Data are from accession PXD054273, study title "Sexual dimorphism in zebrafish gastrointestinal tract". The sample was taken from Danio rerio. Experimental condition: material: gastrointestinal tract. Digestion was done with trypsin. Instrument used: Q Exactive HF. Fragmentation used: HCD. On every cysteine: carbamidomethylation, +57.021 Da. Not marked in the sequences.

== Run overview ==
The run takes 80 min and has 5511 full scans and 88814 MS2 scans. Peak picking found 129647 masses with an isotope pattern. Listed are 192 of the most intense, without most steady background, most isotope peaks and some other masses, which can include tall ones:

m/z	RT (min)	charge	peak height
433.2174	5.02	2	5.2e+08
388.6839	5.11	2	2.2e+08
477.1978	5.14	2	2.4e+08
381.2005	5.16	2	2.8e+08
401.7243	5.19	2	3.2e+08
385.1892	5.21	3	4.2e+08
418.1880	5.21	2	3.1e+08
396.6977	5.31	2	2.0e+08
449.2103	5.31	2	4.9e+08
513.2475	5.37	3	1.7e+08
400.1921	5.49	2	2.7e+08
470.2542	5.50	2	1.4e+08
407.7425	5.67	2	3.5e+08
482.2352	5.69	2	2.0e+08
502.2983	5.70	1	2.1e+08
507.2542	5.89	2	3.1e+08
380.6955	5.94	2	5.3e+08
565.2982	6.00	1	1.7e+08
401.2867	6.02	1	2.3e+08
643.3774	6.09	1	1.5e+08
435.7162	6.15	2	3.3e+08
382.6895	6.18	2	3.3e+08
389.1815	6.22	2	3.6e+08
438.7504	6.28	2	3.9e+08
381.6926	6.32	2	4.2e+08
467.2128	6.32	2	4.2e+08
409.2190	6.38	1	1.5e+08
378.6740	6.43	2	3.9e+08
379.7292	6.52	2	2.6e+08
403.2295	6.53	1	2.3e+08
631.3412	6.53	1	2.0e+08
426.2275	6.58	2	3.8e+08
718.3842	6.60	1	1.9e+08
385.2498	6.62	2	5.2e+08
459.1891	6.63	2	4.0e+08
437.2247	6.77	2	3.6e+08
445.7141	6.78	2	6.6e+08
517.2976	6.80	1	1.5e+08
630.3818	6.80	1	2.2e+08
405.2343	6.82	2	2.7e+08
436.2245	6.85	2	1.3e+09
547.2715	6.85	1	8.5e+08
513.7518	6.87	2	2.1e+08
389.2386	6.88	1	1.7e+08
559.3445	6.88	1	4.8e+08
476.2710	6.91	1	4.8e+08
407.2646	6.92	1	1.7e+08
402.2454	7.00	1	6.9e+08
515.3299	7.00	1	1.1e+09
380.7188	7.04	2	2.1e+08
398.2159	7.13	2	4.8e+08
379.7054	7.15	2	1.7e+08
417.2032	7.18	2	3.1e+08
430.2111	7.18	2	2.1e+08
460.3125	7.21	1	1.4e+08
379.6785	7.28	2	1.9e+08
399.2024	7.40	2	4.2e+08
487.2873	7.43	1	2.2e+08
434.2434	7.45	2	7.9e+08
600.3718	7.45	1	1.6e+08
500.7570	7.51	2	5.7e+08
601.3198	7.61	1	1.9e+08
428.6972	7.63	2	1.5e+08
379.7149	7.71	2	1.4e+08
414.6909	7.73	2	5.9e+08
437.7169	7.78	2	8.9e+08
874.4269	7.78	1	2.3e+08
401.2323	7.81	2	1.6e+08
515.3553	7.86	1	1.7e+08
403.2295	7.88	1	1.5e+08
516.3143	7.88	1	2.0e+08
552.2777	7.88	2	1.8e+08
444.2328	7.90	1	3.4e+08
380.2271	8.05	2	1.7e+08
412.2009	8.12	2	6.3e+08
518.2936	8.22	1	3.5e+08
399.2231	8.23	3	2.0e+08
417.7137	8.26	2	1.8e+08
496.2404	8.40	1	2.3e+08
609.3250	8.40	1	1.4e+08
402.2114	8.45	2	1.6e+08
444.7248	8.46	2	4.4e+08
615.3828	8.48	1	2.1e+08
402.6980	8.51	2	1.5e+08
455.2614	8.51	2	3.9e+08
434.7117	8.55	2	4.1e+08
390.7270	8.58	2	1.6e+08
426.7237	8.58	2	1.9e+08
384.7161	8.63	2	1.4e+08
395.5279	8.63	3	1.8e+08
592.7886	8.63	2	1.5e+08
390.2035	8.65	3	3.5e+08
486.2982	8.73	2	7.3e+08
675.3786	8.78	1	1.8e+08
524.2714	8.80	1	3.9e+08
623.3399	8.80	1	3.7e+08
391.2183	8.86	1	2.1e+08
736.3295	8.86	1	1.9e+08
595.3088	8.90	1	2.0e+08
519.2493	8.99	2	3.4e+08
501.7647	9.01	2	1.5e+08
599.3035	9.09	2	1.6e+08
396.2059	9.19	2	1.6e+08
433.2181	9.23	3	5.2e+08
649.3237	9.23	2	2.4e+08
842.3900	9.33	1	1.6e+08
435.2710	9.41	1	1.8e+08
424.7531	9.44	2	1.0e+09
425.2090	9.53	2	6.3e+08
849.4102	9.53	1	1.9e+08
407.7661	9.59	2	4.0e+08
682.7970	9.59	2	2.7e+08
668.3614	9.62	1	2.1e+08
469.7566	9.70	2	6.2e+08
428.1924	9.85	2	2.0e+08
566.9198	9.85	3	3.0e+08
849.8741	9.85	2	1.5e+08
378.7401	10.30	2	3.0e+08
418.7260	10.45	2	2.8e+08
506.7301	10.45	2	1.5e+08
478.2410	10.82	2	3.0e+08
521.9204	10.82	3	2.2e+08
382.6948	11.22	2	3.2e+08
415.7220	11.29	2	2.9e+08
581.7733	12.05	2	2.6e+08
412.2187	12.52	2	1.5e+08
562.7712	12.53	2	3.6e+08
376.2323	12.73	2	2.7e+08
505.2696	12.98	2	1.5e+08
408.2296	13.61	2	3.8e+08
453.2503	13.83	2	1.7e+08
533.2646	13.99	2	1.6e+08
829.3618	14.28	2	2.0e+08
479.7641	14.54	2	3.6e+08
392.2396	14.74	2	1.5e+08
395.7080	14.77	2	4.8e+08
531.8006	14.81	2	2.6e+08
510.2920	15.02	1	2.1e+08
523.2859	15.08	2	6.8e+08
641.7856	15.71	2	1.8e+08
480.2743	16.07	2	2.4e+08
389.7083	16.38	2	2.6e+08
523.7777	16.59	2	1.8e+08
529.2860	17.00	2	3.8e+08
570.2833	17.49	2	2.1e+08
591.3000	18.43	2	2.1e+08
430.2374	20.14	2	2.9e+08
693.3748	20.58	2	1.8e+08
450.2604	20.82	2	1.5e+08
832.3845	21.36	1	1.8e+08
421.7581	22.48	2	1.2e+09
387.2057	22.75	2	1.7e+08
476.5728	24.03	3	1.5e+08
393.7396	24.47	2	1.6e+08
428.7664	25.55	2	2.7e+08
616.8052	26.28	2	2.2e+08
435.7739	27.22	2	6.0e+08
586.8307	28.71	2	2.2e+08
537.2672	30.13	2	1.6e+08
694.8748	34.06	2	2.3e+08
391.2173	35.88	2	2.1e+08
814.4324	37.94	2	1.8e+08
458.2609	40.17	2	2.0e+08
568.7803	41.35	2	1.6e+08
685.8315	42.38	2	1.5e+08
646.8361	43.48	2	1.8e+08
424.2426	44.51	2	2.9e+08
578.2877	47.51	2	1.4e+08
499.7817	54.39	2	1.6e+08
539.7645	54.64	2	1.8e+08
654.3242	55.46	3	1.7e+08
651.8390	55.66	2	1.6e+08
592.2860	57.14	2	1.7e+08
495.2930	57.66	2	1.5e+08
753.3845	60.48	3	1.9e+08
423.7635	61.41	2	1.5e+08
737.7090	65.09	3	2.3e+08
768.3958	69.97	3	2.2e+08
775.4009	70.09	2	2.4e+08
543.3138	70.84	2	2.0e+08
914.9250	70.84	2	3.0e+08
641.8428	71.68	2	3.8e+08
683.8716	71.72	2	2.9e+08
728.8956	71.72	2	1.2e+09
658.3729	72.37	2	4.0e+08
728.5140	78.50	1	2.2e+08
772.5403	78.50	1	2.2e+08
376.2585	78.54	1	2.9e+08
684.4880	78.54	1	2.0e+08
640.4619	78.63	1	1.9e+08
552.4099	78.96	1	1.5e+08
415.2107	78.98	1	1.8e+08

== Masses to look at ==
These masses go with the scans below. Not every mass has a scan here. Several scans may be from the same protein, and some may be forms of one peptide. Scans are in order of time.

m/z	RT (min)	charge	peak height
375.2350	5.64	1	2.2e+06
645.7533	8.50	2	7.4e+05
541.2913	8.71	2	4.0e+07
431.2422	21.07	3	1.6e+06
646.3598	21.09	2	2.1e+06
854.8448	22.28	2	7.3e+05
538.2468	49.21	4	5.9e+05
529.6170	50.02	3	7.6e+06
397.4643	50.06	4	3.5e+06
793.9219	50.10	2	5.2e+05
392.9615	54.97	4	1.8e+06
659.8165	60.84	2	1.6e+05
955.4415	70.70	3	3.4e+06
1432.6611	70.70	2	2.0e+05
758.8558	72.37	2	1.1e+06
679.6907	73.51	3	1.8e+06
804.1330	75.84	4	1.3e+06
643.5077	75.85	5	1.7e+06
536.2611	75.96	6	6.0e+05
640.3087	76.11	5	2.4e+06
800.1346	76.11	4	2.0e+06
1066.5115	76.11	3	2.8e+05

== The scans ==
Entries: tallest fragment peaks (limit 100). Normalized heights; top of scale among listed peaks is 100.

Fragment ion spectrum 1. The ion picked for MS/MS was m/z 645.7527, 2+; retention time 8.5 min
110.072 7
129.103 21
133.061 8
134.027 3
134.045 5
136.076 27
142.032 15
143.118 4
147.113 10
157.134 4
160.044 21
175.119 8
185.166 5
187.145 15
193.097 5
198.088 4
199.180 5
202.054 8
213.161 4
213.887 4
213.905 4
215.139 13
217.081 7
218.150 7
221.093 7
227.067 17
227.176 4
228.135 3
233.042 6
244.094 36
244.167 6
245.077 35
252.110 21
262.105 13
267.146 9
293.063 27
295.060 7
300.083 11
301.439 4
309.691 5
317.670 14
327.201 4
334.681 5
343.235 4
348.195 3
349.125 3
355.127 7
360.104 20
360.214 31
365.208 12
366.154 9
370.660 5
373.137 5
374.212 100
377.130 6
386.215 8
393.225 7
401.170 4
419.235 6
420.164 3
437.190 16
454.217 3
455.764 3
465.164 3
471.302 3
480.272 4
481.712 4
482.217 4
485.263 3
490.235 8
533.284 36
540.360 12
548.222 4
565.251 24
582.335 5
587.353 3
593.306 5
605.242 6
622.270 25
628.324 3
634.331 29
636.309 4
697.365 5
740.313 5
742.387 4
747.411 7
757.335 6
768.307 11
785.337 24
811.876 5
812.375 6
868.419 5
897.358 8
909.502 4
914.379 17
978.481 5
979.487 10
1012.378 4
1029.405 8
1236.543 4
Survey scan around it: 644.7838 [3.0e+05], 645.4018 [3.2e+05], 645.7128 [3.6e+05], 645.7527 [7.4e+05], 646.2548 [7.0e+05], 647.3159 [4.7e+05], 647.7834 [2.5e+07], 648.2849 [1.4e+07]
Fragment matches: 134.05 = y1 | 262.11 = y2 | 377.13 = y3 | 252.11 = b2 | 366.15 = b3 | 437.19 = b4 | 565.25 = b5 | 622.27 = b6 | 785.34 = b7 | 914.38 = b8 | 1029.41 = b9 | 244.09 = y2-H2O | 245.08 = y2-NH3 | 360.10 = y3-NH3 | 349.13 = b3-NH3 | 420.16 = b4-NH3 | 548.22 = b5-NH3 | 605.24 = b6-NH3 | 768.31 = b7-NH3 | 897.36 = b8-NH3 | 1012.38 = b9-NH3 | 757.34 = a7 | 355.13 = EDQ-H2O internal | 373.14 = EDQ internal | 465.16 = GYED internal | 110.07 = imm. H | 136.08 = imm. Y
Proposed sequence: NHNAQGYEDQD
How sure: confident
Other candidates: none
Source protein: Sucrase-isomaltase, intestinal (si, A0AC58HWA7)

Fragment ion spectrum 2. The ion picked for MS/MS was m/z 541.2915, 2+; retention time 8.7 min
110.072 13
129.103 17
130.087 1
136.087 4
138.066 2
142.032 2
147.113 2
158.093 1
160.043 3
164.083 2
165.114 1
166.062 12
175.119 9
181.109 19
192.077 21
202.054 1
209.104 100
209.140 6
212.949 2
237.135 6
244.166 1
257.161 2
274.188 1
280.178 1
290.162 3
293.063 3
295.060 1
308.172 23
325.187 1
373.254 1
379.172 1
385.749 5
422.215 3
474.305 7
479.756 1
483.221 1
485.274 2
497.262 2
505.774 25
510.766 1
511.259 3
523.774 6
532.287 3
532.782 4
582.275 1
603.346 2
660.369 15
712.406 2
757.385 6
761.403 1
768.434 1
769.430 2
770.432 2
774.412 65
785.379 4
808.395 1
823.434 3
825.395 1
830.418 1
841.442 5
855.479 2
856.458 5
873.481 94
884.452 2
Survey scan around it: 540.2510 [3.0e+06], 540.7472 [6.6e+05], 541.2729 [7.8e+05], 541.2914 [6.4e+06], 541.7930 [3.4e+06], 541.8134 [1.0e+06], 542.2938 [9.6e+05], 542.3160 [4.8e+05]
Fragment matches: 175.12 = y1 | 274.19 = y2 | 373.25 = y3 | 474.31 = y4 | 603.35 = y5 | 660.37 = y6 | 774.41 = y7 | 873.48 = y8 | 505.77 = y9^2 | 209.10 = b2 | 308.17 = b3 | 422.22 = b4 | 808.40 = b8 | 158.09 = y1-NH3 | 257.16 = y2-NH3 | 757.39 = y7-NH3 | 856.46 = y8-NH3 | 497.26 = y9-NH3^2 | 290.16 = b3-H2O | 181.11 = a2 | 280.18 = a3 | 532.29 = prec-H2O^2 | 532.78 = prec-NH3^2 | 209.14 = HV-CO internal | 237.14 = HV internal | 110.07 = imm. H
Proposed sequence: AHVNGETVVR
How sure: confident
Other candidates: none
Source protein: Sucrase-isomaltase, intestinal (si, A0AC58HWA7)

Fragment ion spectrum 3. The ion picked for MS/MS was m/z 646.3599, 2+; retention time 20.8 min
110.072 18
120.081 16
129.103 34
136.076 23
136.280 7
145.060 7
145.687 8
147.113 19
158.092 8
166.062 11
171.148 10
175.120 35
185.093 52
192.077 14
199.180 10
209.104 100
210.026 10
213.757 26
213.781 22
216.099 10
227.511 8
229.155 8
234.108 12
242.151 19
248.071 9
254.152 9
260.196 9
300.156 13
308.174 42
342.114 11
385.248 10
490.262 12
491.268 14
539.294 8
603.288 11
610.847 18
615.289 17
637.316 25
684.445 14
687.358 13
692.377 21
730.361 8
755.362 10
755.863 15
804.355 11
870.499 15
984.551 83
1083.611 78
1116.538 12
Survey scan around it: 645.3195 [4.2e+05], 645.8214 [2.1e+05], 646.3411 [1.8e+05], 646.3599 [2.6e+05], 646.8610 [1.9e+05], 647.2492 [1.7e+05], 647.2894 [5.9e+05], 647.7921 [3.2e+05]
Against scan 2, this peptide measures about 210.14 Da heavier. Recurring here: scan 2's b2 and b3. Moved by the same mass, divided by the ion's charge: that scan's y4 to 684.45 (y6 here), y6 to 870.50 (y8 here), y7 to 984.55 (y9 here), y8 to 1083.61 (y10 here), y9^2 to 610.85 (y11^2 here).
Fragment matches: 229.16 = y2 | 684.45 = y6 | 870.50 = y8 | 984.55 = y9 | 1083.61 = y10 | 610.85 = y11^2 | 209.10 = b2 | 308.17 = b3 | 110.07 = imm. H
Proposed sequence: AHVNGETVVRPL
How sure: confident
Other candidates: none
Source protein: Sucrase-isomaltase, intestinal (si, A0AC58HWA7)

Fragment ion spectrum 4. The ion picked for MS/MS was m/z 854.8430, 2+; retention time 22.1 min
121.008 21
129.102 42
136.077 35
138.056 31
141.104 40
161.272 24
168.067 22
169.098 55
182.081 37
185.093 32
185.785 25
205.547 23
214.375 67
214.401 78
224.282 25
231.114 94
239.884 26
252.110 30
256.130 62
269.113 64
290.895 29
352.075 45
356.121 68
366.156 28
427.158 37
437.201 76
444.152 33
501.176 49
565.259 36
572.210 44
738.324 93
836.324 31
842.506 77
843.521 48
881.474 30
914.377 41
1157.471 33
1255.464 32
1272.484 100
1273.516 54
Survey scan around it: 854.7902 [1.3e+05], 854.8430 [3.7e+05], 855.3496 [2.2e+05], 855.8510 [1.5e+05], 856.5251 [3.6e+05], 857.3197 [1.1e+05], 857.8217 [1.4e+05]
Compared with scan 1, the neutral mass is about 418.18 Da heavier. The peaks in common include that scan's b2, b3, b5 and b8.
Fragment matches: 182.08 = y1 | 269.11 = y2 | 437.20 = y4 | 252.11 = b2 | 366.16 = b3 | 565.26 = b5 | 914.38 = b8 | 1157.47 = b10 | 1272.48 = b11 | 1255.46 = b11-NH3 | 256.13 = PAS internal | 136.08 = imm. Y
Proposed sequence: NHNAQGYEDQDPASY
How sure: probable
Other candidates: NHNQAGYEDQDPASY [unlikely]
These differ by one swap of neighbours.
Source protein: Sucrase-isomaltase, intestinal (si, A0AC58HWA7)

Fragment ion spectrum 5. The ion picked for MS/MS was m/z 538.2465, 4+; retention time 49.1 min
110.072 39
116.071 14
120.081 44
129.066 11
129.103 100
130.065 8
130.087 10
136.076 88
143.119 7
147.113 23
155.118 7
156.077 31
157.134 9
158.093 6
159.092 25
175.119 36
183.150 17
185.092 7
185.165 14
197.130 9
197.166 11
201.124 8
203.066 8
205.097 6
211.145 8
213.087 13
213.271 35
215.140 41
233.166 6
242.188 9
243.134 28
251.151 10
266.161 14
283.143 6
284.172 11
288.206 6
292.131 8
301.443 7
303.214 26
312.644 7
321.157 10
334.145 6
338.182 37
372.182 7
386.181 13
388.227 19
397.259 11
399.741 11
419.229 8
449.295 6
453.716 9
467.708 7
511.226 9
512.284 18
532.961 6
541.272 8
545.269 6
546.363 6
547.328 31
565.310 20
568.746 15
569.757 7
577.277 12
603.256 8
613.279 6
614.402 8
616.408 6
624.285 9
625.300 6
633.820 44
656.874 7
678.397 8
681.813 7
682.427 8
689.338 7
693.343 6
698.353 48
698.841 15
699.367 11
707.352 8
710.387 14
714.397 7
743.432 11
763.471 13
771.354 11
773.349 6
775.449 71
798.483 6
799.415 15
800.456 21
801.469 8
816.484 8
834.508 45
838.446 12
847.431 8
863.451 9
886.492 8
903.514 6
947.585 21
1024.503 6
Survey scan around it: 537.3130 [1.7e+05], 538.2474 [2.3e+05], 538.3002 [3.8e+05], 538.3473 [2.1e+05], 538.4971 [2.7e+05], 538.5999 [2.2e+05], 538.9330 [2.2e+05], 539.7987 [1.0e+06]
Fragment matches: 147.11 = y1 | 284.17 = y2 | 397.26 = y3 | 512.28 = y4 | 698.35 = y5 | 799.42 = y6 | 211.15 = b2 | 624.29 = b5 | 312.64 = b5^2 | 771.35 = b6 | 386.18 = b6^2 | 467.71 = b7^2 | 511.23 = b8^2 | 568.75 = b9^2 | 129.10 = y1-H2O | 130.09 = y1-NH3 | 266.16 = y2-H2O | 681.81 = y11-NH3^2 | 707.35 = b6-CH4SO | 603.26 = b10-H2O^2 | 183.15 = a2 | 110.07 = imm. H | 120.08 = imm. F | 136.08 = imm. Y | 159.09 = imm. W
Proposed sequence: PLM(+15.99)HEFYSDSQTWDIHK
How sure: confident
Other candidates: none
Source protein: Sucrase-isomaltase, intestinal (si, A0AC58HWA7)

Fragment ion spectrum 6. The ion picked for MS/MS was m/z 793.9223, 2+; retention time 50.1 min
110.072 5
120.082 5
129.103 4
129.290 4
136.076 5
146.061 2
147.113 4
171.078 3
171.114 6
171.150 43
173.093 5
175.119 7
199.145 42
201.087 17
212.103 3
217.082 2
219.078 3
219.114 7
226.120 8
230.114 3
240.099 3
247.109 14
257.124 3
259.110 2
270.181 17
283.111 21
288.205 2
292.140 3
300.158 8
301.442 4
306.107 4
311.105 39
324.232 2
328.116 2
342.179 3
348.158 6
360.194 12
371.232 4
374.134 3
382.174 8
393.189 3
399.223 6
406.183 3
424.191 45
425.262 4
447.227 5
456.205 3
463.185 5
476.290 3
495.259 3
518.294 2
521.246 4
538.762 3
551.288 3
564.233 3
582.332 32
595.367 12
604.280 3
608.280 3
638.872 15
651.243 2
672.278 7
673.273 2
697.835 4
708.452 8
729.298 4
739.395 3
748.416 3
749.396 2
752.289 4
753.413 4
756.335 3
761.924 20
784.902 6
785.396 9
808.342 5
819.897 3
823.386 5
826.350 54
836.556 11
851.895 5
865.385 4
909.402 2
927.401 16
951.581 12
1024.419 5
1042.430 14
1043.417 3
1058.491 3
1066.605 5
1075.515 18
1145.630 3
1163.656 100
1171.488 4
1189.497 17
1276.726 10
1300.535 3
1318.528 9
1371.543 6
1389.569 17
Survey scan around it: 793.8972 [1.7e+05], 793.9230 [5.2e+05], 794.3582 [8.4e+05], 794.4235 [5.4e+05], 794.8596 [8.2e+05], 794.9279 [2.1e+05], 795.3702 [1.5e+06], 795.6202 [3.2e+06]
Fragment matches: 175.12 = y1 | 288.21 = y2 | 425.26 = y3 | 595.37 = y5 | 708.45 = y6 | 836.56 = y7 | 951.58 = y8 | 476.29 = y8^2 | 1066.61 = y9 | 1163.66 = y10 | 582.33 = y10^2 | 1276.73 = y11 | 638.87 = y11^2 | 311.11 = b2 | 424.19 = b3 | 521.25 = b4 | 1145.63 = y10-H2O | 247.11 = b2-CH4SO | 360.19 = b3-CH4SO | 406.18 = b3-H2O | 283.11 = a2 | 761.92 = prec-CH4SO^2 | 785.40 = prec-NH3^2 | 328.12 = PDD internal | 110.07 = imm. H | 136.08 = imm. Y
Proposed sequence: M(+15.99)YLPDDKLGLHLR
How sure: confident
Other candidates: none
Source protein: Sucrase-isomaltase, intestinal (si, A0AC58HWA7)

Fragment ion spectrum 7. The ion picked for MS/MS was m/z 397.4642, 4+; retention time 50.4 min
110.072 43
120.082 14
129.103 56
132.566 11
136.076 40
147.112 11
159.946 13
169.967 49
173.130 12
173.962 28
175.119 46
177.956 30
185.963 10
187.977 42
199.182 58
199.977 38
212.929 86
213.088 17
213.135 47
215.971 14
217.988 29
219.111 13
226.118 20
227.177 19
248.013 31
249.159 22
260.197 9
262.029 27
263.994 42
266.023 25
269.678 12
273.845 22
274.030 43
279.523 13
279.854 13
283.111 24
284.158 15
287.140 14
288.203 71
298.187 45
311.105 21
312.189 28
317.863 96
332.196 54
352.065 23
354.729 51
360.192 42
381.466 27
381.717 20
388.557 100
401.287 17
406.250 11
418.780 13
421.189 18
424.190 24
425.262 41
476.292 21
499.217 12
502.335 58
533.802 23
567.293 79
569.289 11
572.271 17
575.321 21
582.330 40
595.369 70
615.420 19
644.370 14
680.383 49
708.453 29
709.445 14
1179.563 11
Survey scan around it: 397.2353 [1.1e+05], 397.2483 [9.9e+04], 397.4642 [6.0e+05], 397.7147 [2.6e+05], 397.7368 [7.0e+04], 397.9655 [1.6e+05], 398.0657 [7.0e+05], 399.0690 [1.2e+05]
The same neutral mass as scan 6, in a different charge state and at about the same time. Recurring here: scan 6's b3, y1, y2, y3, y5, y6, y8^2 and y10^2.
Fragment matches: 175.12 = y1 | 288.20 = y2 | 425.26 = y3 | 213.14 = y3^2 | 269.68 = y4^2 | 595.37 = y5 | 298.19 = y5^2 | 708.45 = y6 | 354.73 = y6^2 | 418.78 = y7^2 | 279.52 = y7^3 | 476.29 = y8^2 | 317.86 = y8^3 | 533.80 = y9^2 | 582.33 = y10^2 | 388.56 = y10^3 | 311.11 = b2 | 424.19 = b3 | 360.19 = b3-CH4SO | 572.27 = b5-CH4SO | 283.11 = a2 | 381.47 = prec-CH4SO^4 | 110.07 = imm. H | 136.08 = imm. Y | 381.72 = prec-CH4SO^4 isotope
Proposed sequence: M(+15.99)YLPDDKLGLHLR
How sure: confident
Other candidates: none
Source protein: Sucrase-isomaltase, intestinal (si, A0AC58HWA7)

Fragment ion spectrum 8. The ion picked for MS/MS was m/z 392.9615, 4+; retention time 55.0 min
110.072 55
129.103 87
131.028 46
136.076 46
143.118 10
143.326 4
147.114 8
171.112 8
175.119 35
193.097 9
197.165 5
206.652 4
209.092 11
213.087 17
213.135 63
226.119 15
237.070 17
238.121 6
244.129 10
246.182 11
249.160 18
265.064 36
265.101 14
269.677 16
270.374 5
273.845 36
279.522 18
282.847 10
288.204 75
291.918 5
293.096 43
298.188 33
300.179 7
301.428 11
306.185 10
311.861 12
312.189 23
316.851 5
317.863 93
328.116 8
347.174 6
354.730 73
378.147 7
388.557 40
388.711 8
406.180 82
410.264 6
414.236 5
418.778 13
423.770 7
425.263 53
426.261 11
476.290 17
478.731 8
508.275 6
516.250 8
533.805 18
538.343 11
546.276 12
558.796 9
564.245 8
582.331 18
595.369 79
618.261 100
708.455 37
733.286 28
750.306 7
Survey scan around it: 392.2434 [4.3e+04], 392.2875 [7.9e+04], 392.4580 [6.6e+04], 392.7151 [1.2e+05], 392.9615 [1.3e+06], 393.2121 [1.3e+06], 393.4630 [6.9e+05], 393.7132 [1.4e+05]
Fragment matches: no assignments
Proposed sequence: none found

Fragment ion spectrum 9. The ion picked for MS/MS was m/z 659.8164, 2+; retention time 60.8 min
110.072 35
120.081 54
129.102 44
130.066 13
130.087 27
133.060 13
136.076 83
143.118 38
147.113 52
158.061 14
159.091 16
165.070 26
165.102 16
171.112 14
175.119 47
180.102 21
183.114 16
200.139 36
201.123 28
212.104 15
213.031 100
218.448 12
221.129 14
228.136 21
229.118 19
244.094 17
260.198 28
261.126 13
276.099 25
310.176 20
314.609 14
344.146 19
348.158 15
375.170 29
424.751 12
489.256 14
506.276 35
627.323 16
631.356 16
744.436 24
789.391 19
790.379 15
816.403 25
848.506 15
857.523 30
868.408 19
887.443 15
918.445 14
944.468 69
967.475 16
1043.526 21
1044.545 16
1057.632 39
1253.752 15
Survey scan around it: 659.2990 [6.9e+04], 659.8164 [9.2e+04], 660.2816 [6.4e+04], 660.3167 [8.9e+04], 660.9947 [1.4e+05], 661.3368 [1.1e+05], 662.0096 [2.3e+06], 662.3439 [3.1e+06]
Fragment matches: 175.12 = y1 | 506.28 = y4 | 816.40 = y6 | 887.44 = y7 | 944.47 = y8 | 1043.53 = y9 | 276.10 = b2 | 375.17 = b3 | 212.10 = b2-CH4SO | 228.14 = VGA internal | 120.08 = imm. F | 136.08 = imm. Y
Proposed sequence: M(+15.99)QVGAFYPFSR
How sure: confident
Other candidates: none
Source protein: Sucrase-isomaltase, intestinal (si, A0AC58HWA7)

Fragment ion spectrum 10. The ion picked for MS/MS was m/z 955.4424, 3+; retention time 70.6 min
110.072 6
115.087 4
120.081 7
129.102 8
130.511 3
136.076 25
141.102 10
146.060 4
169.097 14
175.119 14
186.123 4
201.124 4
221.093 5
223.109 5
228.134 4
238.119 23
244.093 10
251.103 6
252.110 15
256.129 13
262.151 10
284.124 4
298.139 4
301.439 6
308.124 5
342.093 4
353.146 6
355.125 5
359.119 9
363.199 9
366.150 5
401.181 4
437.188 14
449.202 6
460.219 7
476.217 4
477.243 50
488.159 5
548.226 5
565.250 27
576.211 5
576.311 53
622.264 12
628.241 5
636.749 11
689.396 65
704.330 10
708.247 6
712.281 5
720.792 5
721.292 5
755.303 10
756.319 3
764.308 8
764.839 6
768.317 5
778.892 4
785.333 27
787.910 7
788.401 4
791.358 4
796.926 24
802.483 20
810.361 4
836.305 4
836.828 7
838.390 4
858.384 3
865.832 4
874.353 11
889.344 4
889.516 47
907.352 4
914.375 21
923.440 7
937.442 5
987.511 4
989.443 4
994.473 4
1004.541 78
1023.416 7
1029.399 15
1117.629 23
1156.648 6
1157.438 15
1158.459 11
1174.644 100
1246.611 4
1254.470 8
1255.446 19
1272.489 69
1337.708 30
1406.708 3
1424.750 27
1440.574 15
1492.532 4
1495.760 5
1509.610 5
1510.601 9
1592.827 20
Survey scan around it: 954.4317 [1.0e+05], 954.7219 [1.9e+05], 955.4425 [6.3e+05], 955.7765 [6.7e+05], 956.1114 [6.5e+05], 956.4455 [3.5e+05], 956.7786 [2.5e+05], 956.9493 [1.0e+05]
Compared with scan 4, this peptide measures about 1155.63 Da heavier. The peaks in common include that scan's b2, b3, b5, b8 and b11. Shifted by that mass: scan 4's y1 to 1337.71 (y12 here), y2 to 1424.75 (y13 here), y4 to 1592.83 (y15 here).
Fragment matches: 175.12 = y1 | 262.15 = y2 | 363.20 = y3 | 477.24 = y4 | 576.31 = y5 | 689.40 = y6 | 802.48 = y7 | 889.52 = y8 | 1004.54 = y9 | 1117.63 = y10 | 1174.64 = y11 | 1337.71 = y12 | 1424.75 = y13 | 1495.76 = y14 | 1592.83 = y15 | 796.93 = y15^2 | 252.11 = b2 | 366.15 = b3 | 437.19 = b4 | 565.25 = b5 | 622.26 = b6 | 785.33 = b7 | 914.38 = b8 | 1029.40 = b9 | 1272.49 = b11 | 636.75 = b11^2 | 1440.57 = b13 | 720.79 = b13^2 | 764.31 = b14^2 | 874.35 = b16^2 | 460.22 = y4-NH3 | 987.51 = y9-NH3 | 1156.65 = y11-H2O | 787.91 = y15-H2O^2 | 788.40 = y15-NH3^2 | 548.23 = b5-NH3 | 768.32 = b7-NH3 | 1254.47 = b11-H2O | 628.24 = b11-NH3^2 | 712.28 = b13-NH3^2 | 1509.61 = b14-H2O | 1510.60 = b14-NH3 | 755.30 = b14-H2O^2 | 836.83 = b15-H2O^2 | 865.83 = b16-NH3^2 | 1023.42 = b19-NH3^2 | 141.10 = PA-CO internal | 169.10 = PA internal | 201.12 = SL internal | 221.09 = GY internal | 223.11 = SY-CO internal | 238.12 = PAS-H2O internal | 244.09 = DQ internal | 251.10 = SY internal | 256.13 = PAS internal | 284.12 = DPA internal | 308.12 = SYG internal | 359.12 = DQD internal | 449.20 = YGLD internal | 476.22 = PASYG internal | 488.16 = EDQD internal | 110.07 = imm. H | 136.08 = imm. Y | 721.29 = b13^2 isotope
Proposed sequence: NHNAQGYEDQDPASYGLDSLLVNTSR
How sure: confident
Other candidates: none
Source protein: Sucrase-isomaltase, intestinal (si, A0AC58HWA7)

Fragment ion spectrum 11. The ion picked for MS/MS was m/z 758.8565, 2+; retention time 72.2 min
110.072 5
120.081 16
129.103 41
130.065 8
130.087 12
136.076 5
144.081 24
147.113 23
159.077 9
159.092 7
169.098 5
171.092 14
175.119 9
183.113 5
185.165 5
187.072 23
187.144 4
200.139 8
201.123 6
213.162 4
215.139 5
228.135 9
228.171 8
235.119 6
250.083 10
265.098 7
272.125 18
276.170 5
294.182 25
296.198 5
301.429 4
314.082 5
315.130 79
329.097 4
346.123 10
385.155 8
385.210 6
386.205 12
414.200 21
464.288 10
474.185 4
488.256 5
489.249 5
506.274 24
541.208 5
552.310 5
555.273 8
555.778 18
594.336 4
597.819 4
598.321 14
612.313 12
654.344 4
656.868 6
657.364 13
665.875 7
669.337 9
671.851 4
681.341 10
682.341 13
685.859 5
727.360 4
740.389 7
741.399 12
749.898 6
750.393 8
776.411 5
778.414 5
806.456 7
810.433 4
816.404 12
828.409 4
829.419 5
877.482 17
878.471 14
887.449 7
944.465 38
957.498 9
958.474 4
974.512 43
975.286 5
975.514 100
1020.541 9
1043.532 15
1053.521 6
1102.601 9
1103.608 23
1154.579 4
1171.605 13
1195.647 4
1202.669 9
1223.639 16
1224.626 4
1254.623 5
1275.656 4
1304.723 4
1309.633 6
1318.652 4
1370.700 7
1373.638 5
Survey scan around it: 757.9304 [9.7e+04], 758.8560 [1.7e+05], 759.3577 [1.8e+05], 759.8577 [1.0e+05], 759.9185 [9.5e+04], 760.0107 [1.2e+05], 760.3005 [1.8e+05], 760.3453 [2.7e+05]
Against scan 9, the neutral mass is about 198.08 Da heavier. Shared peaks include that scan's y1, y4, y6, y7, y8 and y9. Moved by the same mass: that scan's b2 to 474.19 (b3 here).
Fragment matches: 175.12 = y1 | 506.27 = y4 | 669.34 = y5 | 816.40 = y6 | 887.45 = y7 | 944.47 = y8 | 1043.53 = y9 | 1171.61 = y10 | 346.12 = b2 | 474.19 = b3 | 489.25 = y4-NH3 | 1154.58 = y10-NH3 | 120.08 = imm. F | 136.08 = imm. Y | 159.09 = imm. W
Proposed sequence: (+27.99)-WMQVGAFYPFSR
How sure: probable
Other candidates: none
Source protein: Sucrase-isomaltase, intestinal (si, A0AC58HWA7)

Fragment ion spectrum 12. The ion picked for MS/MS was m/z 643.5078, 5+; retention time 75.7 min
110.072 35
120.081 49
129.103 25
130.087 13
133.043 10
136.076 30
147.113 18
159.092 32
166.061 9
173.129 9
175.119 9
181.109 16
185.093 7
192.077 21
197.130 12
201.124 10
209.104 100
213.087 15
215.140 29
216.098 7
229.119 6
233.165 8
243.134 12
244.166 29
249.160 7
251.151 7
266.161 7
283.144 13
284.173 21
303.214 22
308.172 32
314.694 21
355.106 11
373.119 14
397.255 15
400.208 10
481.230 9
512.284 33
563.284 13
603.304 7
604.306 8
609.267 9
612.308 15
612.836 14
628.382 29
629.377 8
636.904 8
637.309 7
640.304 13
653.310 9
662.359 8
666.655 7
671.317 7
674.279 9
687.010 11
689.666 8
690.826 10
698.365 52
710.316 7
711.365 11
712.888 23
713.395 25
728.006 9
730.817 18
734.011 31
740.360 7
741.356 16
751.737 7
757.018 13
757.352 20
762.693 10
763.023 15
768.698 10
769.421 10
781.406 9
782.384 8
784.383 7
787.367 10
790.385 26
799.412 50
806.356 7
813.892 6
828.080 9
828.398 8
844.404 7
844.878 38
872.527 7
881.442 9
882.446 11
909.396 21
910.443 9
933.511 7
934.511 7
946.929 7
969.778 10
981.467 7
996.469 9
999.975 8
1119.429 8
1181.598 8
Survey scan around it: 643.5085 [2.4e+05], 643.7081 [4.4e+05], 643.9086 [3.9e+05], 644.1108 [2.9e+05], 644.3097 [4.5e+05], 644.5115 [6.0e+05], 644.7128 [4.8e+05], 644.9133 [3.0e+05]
Relative to scan 5, the neutral mass is about 1063.55 Da heavier. Recurring here: scan 5's y1, y2, y3, y4, y5 and y6.
Fragment matches: 147.11 = y1 | 284.17 = y2 | 397.26 = y3 | 512.28 = y4 | 698.37 = y5 | 799.41 = y6 | 400.21 = y6^2 | 209.10 = b2 | 308.17 = b3 | 609.27 = b6 | 710.32 = b7 | 711.37 = b13^2 | 563.28 = b15^3 | 612.31 = b16^3 | 666.66 = b17^3 | 734.01 = b19^3 | 763.02 = b20^3 | 129.10 = y1-H2O | 130.09 = y1-NH3 | 266.16 = y2-H2O | 781.41 = y6-H2O | 782.38 = y6-NH3 | 910.44 = y7-NH3 | 181.11 = a2 | 173.13 = TV-CO internal | 201.12 = TV internal | 216.10 = SQ internal | 229.12 = DI internal | 251.15 = IH internal | 110.07 = imm. H | 120.08 = imm. F | 136.08 = imm. Y | 159.09 = imm. W
Proposed sequence: AHVN(+0.98)GETVVRPLM(+15.99)HEFYSDSQTWDIHK
How sure: probable
Other candidates: AHVN(+0.98)GETVVRP(+15.99)LMHEFYSDSQTWDIHK [unlikely]
Same sequence; the site is what is uncertain.
Source protein: Sucrase-isomaltase, intestinal (si, A0AC58HWA7)

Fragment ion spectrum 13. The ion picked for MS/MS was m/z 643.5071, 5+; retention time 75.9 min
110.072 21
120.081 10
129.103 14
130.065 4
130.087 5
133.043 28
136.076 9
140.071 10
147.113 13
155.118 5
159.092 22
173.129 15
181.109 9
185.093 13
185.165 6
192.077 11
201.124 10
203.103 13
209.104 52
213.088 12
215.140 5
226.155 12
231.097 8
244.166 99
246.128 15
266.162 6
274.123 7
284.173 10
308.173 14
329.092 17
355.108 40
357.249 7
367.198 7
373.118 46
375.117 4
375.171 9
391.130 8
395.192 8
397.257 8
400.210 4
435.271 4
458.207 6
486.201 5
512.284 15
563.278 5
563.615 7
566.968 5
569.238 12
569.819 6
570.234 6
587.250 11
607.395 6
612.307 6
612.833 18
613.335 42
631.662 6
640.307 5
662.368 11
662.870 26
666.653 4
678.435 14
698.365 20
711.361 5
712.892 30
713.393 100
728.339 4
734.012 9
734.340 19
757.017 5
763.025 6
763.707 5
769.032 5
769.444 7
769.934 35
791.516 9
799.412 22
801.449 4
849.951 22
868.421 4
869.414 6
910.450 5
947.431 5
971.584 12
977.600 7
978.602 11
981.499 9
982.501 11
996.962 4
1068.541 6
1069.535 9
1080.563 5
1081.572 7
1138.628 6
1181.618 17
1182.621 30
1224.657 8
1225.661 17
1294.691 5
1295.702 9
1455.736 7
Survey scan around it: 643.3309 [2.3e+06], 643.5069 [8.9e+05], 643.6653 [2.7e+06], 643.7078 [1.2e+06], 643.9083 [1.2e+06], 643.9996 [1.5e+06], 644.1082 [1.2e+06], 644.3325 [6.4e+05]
The same precursor as scan 12 and at about the same time. Recurring here: scan 12's b20^3, y1, y2, y3, y4, y5, y6 and y6^2.
Fragment matches: 147.11 = y1 | 284.17 = y2 | 397.26 = y3 | 512.28 = y4 | 698.37 = y5 | 799.41 = y6 | 400.21 = y6^2 | 209.10 = b2 | 308.17 = b3 | 711.36 = b13^2 | 563.28 = b15^3 | 612.31 = b16^3 | 666.65 = b17^3 | 734.01 = b19^3 | 763.03 = b20^3 | 129.10 = y1-H2O | 130.09 = y1-NH3 | 266.16 = y2-H2O | 910.45 = y7-NH3 | 181.11 = a2 | 110.07 = imm. H | 120.08 = imm. F | 136.08 = imm. Y | 159.09 = imm. W | 563.62 = b15^3 isotope
Proposed sequence: AHVN(+0.98)GETVVRPLM(+15.99)HEFYSDSQTWDIHK
How sure: likely
Other candidates: AHVN(+0.98)GETVVRP(+15.99)LMHEFYSDSQTWDIHK [unlikely]
Same sequence; the site is what is uncertain.
Source protein: Sucrase-isomaltase, intestinal (si, A0AC58HWA7)

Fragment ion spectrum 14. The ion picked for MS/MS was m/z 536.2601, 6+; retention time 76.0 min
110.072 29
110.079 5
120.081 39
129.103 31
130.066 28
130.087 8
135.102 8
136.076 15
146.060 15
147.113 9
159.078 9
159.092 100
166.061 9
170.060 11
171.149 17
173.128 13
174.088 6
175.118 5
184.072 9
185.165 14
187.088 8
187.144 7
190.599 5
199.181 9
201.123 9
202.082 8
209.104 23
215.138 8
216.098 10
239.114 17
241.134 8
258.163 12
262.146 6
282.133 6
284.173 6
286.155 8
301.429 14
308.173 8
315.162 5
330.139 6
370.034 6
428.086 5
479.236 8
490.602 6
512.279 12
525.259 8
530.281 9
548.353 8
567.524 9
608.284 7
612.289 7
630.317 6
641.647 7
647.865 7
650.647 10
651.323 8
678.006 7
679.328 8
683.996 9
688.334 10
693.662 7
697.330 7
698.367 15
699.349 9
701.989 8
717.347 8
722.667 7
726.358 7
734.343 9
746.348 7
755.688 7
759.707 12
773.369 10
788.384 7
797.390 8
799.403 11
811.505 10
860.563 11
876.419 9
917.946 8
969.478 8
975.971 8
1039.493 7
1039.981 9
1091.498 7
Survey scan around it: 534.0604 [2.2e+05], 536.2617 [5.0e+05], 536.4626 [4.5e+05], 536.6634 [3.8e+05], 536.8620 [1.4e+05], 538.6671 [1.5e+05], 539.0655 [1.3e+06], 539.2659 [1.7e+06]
Compared with scan 12, this peptide measures about 0.99 Da lighter. The peaks in common include scan 12's b2, b3, y1, y2, y4, y5 and y6. Moved by the same mass: scan 12's b6 to 608.28.
Fragment matches: 147.11 = y1 | 284.17 = y2 | 512.28 = y4 | 698.37 = y5 | 799.40 = y6 | 209.10 = b2 | 308.17 = b3 | 479.24 = b5 | 608.28 = b6 | 129.10 = y1-H2O | 130.09 = y1-NH3 | 1091.50 = b19-NH3^2 | 110.07 = imm. H | 120.08 = imm. F | 136.08 = imm. Y | 159.09 = imm. W
Proposed sequence: AHVNGETVVRPLM(+15.99)HEFYSDSQTWDIHK
How sure: probable
Other candidates: none
Source protein: Sucrase-isomaltase, intestinal (si, A0AC58HWA7)

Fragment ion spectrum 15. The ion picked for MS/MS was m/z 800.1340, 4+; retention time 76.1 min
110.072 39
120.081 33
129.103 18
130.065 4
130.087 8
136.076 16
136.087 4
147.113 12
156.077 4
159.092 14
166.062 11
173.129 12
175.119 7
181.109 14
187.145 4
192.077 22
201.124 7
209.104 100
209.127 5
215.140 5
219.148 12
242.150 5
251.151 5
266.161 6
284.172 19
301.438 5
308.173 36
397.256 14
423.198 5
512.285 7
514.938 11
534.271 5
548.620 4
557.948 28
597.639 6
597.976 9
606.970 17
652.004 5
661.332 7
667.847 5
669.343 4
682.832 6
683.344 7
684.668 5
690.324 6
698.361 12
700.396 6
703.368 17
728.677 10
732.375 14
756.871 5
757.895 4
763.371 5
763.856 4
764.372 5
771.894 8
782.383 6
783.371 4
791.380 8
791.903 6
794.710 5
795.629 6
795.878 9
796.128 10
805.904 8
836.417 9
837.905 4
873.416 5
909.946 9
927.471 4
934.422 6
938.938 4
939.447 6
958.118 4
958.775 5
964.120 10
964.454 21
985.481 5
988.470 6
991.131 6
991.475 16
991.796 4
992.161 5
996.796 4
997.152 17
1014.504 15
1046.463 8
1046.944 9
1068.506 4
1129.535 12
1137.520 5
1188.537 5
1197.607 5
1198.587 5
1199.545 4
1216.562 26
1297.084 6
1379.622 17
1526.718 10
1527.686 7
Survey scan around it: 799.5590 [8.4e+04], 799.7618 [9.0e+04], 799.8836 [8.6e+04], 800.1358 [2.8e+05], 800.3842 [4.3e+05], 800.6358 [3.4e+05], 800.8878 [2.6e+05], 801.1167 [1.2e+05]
Against scan 12, the neutral mass is about 16.00 Da lighter. Recurring here: that scan's b2, b3, y1, y2, y3, y4 and y5. Moved by the same mass, divided by the ion's charge: scan 12's b13^2 to 703.37, b15^3 to 557.95, b16^3 to 606.97, b17^3 to 661.33, b19^3 to 728.68.
Fragment matches: 147.11 = y1 | 284.17 = y2 | 397.26 = y3 | 512.29 = y4 | 698.36 = y5 | 927.47 = y7 | 1014.50 = y8 | 1129.54 = y9 | 1216.56 = y10 | 1379.62 = y11 | 690.32 = y11^2 | 1526.72 = y12 | 763.86 = y12^2 | 964.12 = y24^3 | 997.15 = y25^3 | 209.10 = b2 | 308.17 = b3 | 423.20 = b4 | 703.37 = b13^2 | 771.89 = b14^2 | 514.94 = b14^3 | 836.42 = b15^2 | 557.95 = b15^3 | 909.95 = b16^2 | 606.97 = b16^3 | 991.48 = b17^2 | 661.33 = b17^3 | 728.68 = b19^3 | 934.42 = b24^3 | 129.10 = y1-H2O | 130.09 = y1-NH3 | 266.16 = y2-H2O | 782.38 = y6-NH3 | 1199.55 = y10-NH3 | 791.38 = b8-H2O | 763.37 = b14-NH3^2 | 181.11 = a2 | 795.63 = prec-H2O^4 | 795.88 = prec-NH3^4 | 173.13 = TV-CO internal | 201.12 = TV internal | 251.15 = IH internal | 110.07 = imm. H | 120.08 = imm. F | 136.08 = imm. Y | 159.09 = imm. W | 796.13 = prec-NH3^4 isotope | 964.45 = y24^3 isotope
Proposed sequence: AHVN(+0.98)GETVVRPLMHEFYSDSQTWDIHK
How sure: probable
Other candidates: none
Source protein: Sucrase-isomaltase, intestinal (si, A0AC58HWA7)

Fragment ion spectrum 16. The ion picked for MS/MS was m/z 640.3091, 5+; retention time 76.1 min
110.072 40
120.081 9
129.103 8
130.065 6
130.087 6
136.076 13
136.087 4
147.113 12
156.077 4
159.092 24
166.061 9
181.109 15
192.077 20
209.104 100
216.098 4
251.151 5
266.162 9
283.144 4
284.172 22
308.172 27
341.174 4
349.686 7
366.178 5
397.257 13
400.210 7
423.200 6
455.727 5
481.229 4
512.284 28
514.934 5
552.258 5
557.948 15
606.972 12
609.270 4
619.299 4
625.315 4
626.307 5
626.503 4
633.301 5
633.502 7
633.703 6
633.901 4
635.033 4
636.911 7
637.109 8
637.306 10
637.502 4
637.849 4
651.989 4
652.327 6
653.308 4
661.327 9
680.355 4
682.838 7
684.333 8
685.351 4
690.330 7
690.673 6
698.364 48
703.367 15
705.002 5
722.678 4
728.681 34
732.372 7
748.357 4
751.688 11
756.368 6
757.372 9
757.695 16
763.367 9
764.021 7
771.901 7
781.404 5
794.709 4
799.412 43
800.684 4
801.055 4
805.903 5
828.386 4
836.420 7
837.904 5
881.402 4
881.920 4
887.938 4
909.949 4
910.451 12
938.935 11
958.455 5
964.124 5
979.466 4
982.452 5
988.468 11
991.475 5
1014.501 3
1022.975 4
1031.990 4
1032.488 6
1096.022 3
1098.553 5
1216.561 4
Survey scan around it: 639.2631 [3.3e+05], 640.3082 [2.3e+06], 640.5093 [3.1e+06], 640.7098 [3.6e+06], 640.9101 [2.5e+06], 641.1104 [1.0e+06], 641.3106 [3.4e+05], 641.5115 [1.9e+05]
The same neutral mass as scan 15, at another charge and at about the same time. Shared peaks include scan 15's y1, y2, y3, y4, y5, y8, y10 and y24^3.
Fragment matches: 147.11 = y1 | 284.17 = y2 | 397.26 = y3 | 512.28 = y4 | 698.36 = y5 | 349.69 = y5^2 | 799.41 = y6 | 400.21 = y6^2 | 1014.50 = y8 | 1216.56 = y10 | 964.12 = y24^3 | 209.10 = b2 | 308.17 = b3 | 423.20 = b4 | 609.27 = b6 | 637.85 = b12^2 | 703.37 = b13^2 | 771.90 = b14^2 | 514.93 = b14^3 | 836.42 = b15^2 | 557.95 = b15^3 | 909.95 = b16^2 | 606.97 = b16^3 | 661.33 = b17^3 | 690.33 = b18^3 | 728.68 = b19^3 | 757.70 = b20^3 | 129.10 = y1-H2O | 130.09 = y1-NH3 | 266.16 = y2-H2O | 680.36 = y5-H2O | 341.17 = y5-NH3^2 | 781.40 = y6-H2O | 910.45 = y7-NH3 | 455.73 = y7-NH3^2 | 181.11 = a2 | 216.10 = SQ internal | 251.15 = IH internal | 366.18 = DIH internal | 552.26 = WDIH internal | 110.07 = imm. H | 120.08 = imm. F | 136.08 = imm. Y | 159.09 = imm. W
Proposed sequence: AHVN(+0.98)GETVVRPLMHEFYSDSQTWDIHK
How sure: confident
Other candidates: none
Source protein: Sucrase-isomaltase, intestinal (si, A0AC58HWA7)

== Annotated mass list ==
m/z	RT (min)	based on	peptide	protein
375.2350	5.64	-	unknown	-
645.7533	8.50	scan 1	NHNAQGYEDQD	Sucrase-isomaltase, intestinal (A0AC58HWA7)
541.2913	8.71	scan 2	AHVNGETVVR	Sucrase-isomaltase, intestinal (A0AC58HWA7)
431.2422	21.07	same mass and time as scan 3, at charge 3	AHVNGETVVRPL	Sucrase-isomaltase, intestinal (A0AC58HWA7)
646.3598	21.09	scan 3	AHVNGETVVRPL	Sucrase-isomaltase, intestinal (A0AC58HWA7)
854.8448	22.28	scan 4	NHNAQGYEDQDPASY	Sucrase-isomaltase, intestinal (A0AC58HWA7)
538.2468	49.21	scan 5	PLM(+15.99)HEFYSDSQTWDIHK	Sucrase-isomaltase, intestinal (A0AC58HWA7)
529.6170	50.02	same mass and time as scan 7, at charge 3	M(+15.99)YLPDDKLGLHLR	Sucrase-isomaltase, intestinal (A0AC58HWA7)
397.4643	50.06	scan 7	M(+15.99)YLPDDKLGLHLR	Sucrase-isomaltase, intestinal (A0AC58HWA7)
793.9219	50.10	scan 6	M(+15.99)YLPDDKLGLHLR	Sucrase-isomaltase, intestinal (A0AC58HWA7)
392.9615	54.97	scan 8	unknown	-
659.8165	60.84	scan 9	M(+15.99)QVGAFYPFSR	Sucrase-isomaltase, intestinal (A0AC58HWA7)
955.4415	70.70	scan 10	NHNAQGYEDQDPASYGLDSLLVNTSR	Sucrase-isomaltase, intestinal (A0AC58HWA7)
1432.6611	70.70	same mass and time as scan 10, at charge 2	NHNAQGYEDQDPASYGLDSLLVNTSR	Sucrase-isomaltase, intestinal (A0AC58HWA7)
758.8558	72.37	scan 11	(+27.99)-WMQVGAFYPFSR	Sucrase-isomaltase, intestinal (A0AC58HWA7)
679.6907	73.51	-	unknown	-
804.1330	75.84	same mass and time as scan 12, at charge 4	AHVN(+0.98)GETVVRPLM(+15.99)HEFYSDSQTWDIHK (site uncertain)	Sucrase-isomaltase, intestinal (A0AC58HWA7)
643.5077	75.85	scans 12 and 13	AHVN(+0.98)GETVVRPLM(+15.99)HEFYSDSQTWDIHK (site uncertain)	Sucrase-isomaltase, intestinal (A0AC58HWA7)
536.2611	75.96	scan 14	AHVNGETVVRPLM(+15.99)HEFYSDSQTWDIHK	Sucrase-isomaltase, intestinal (A0AC58HWA7)
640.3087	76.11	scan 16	AHVN(+0.98)GETVVRPLMHEFYSDSQTWDIHK	Sucrase-isomaltase, intestinal (A0AC58HWA7)
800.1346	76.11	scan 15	AHVN(+0.98)GETVVRPLMHEFYSDSQTWDIHK	Sucrase-isomaltase, intestinal (A0AC58HWA7)
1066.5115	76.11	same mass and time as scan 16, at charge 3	AHVN(+0.98)GETVVRPLMHEFYSDSQTWDIHK	Sucrase-isomaltase, intestinal (A0AC58HWA7)

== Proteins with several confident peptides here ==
- Scans 1, 2, 3, 4, 5, 6, 7, 9, 10, 11, 12, 13, 14, 15 and 16: 10 peptides of Sucrase-isomaltase, intestinal (si, A0AC58HWA7). These scans cover residues 636-673, 693-719 and 767-779 of its 1809 residues.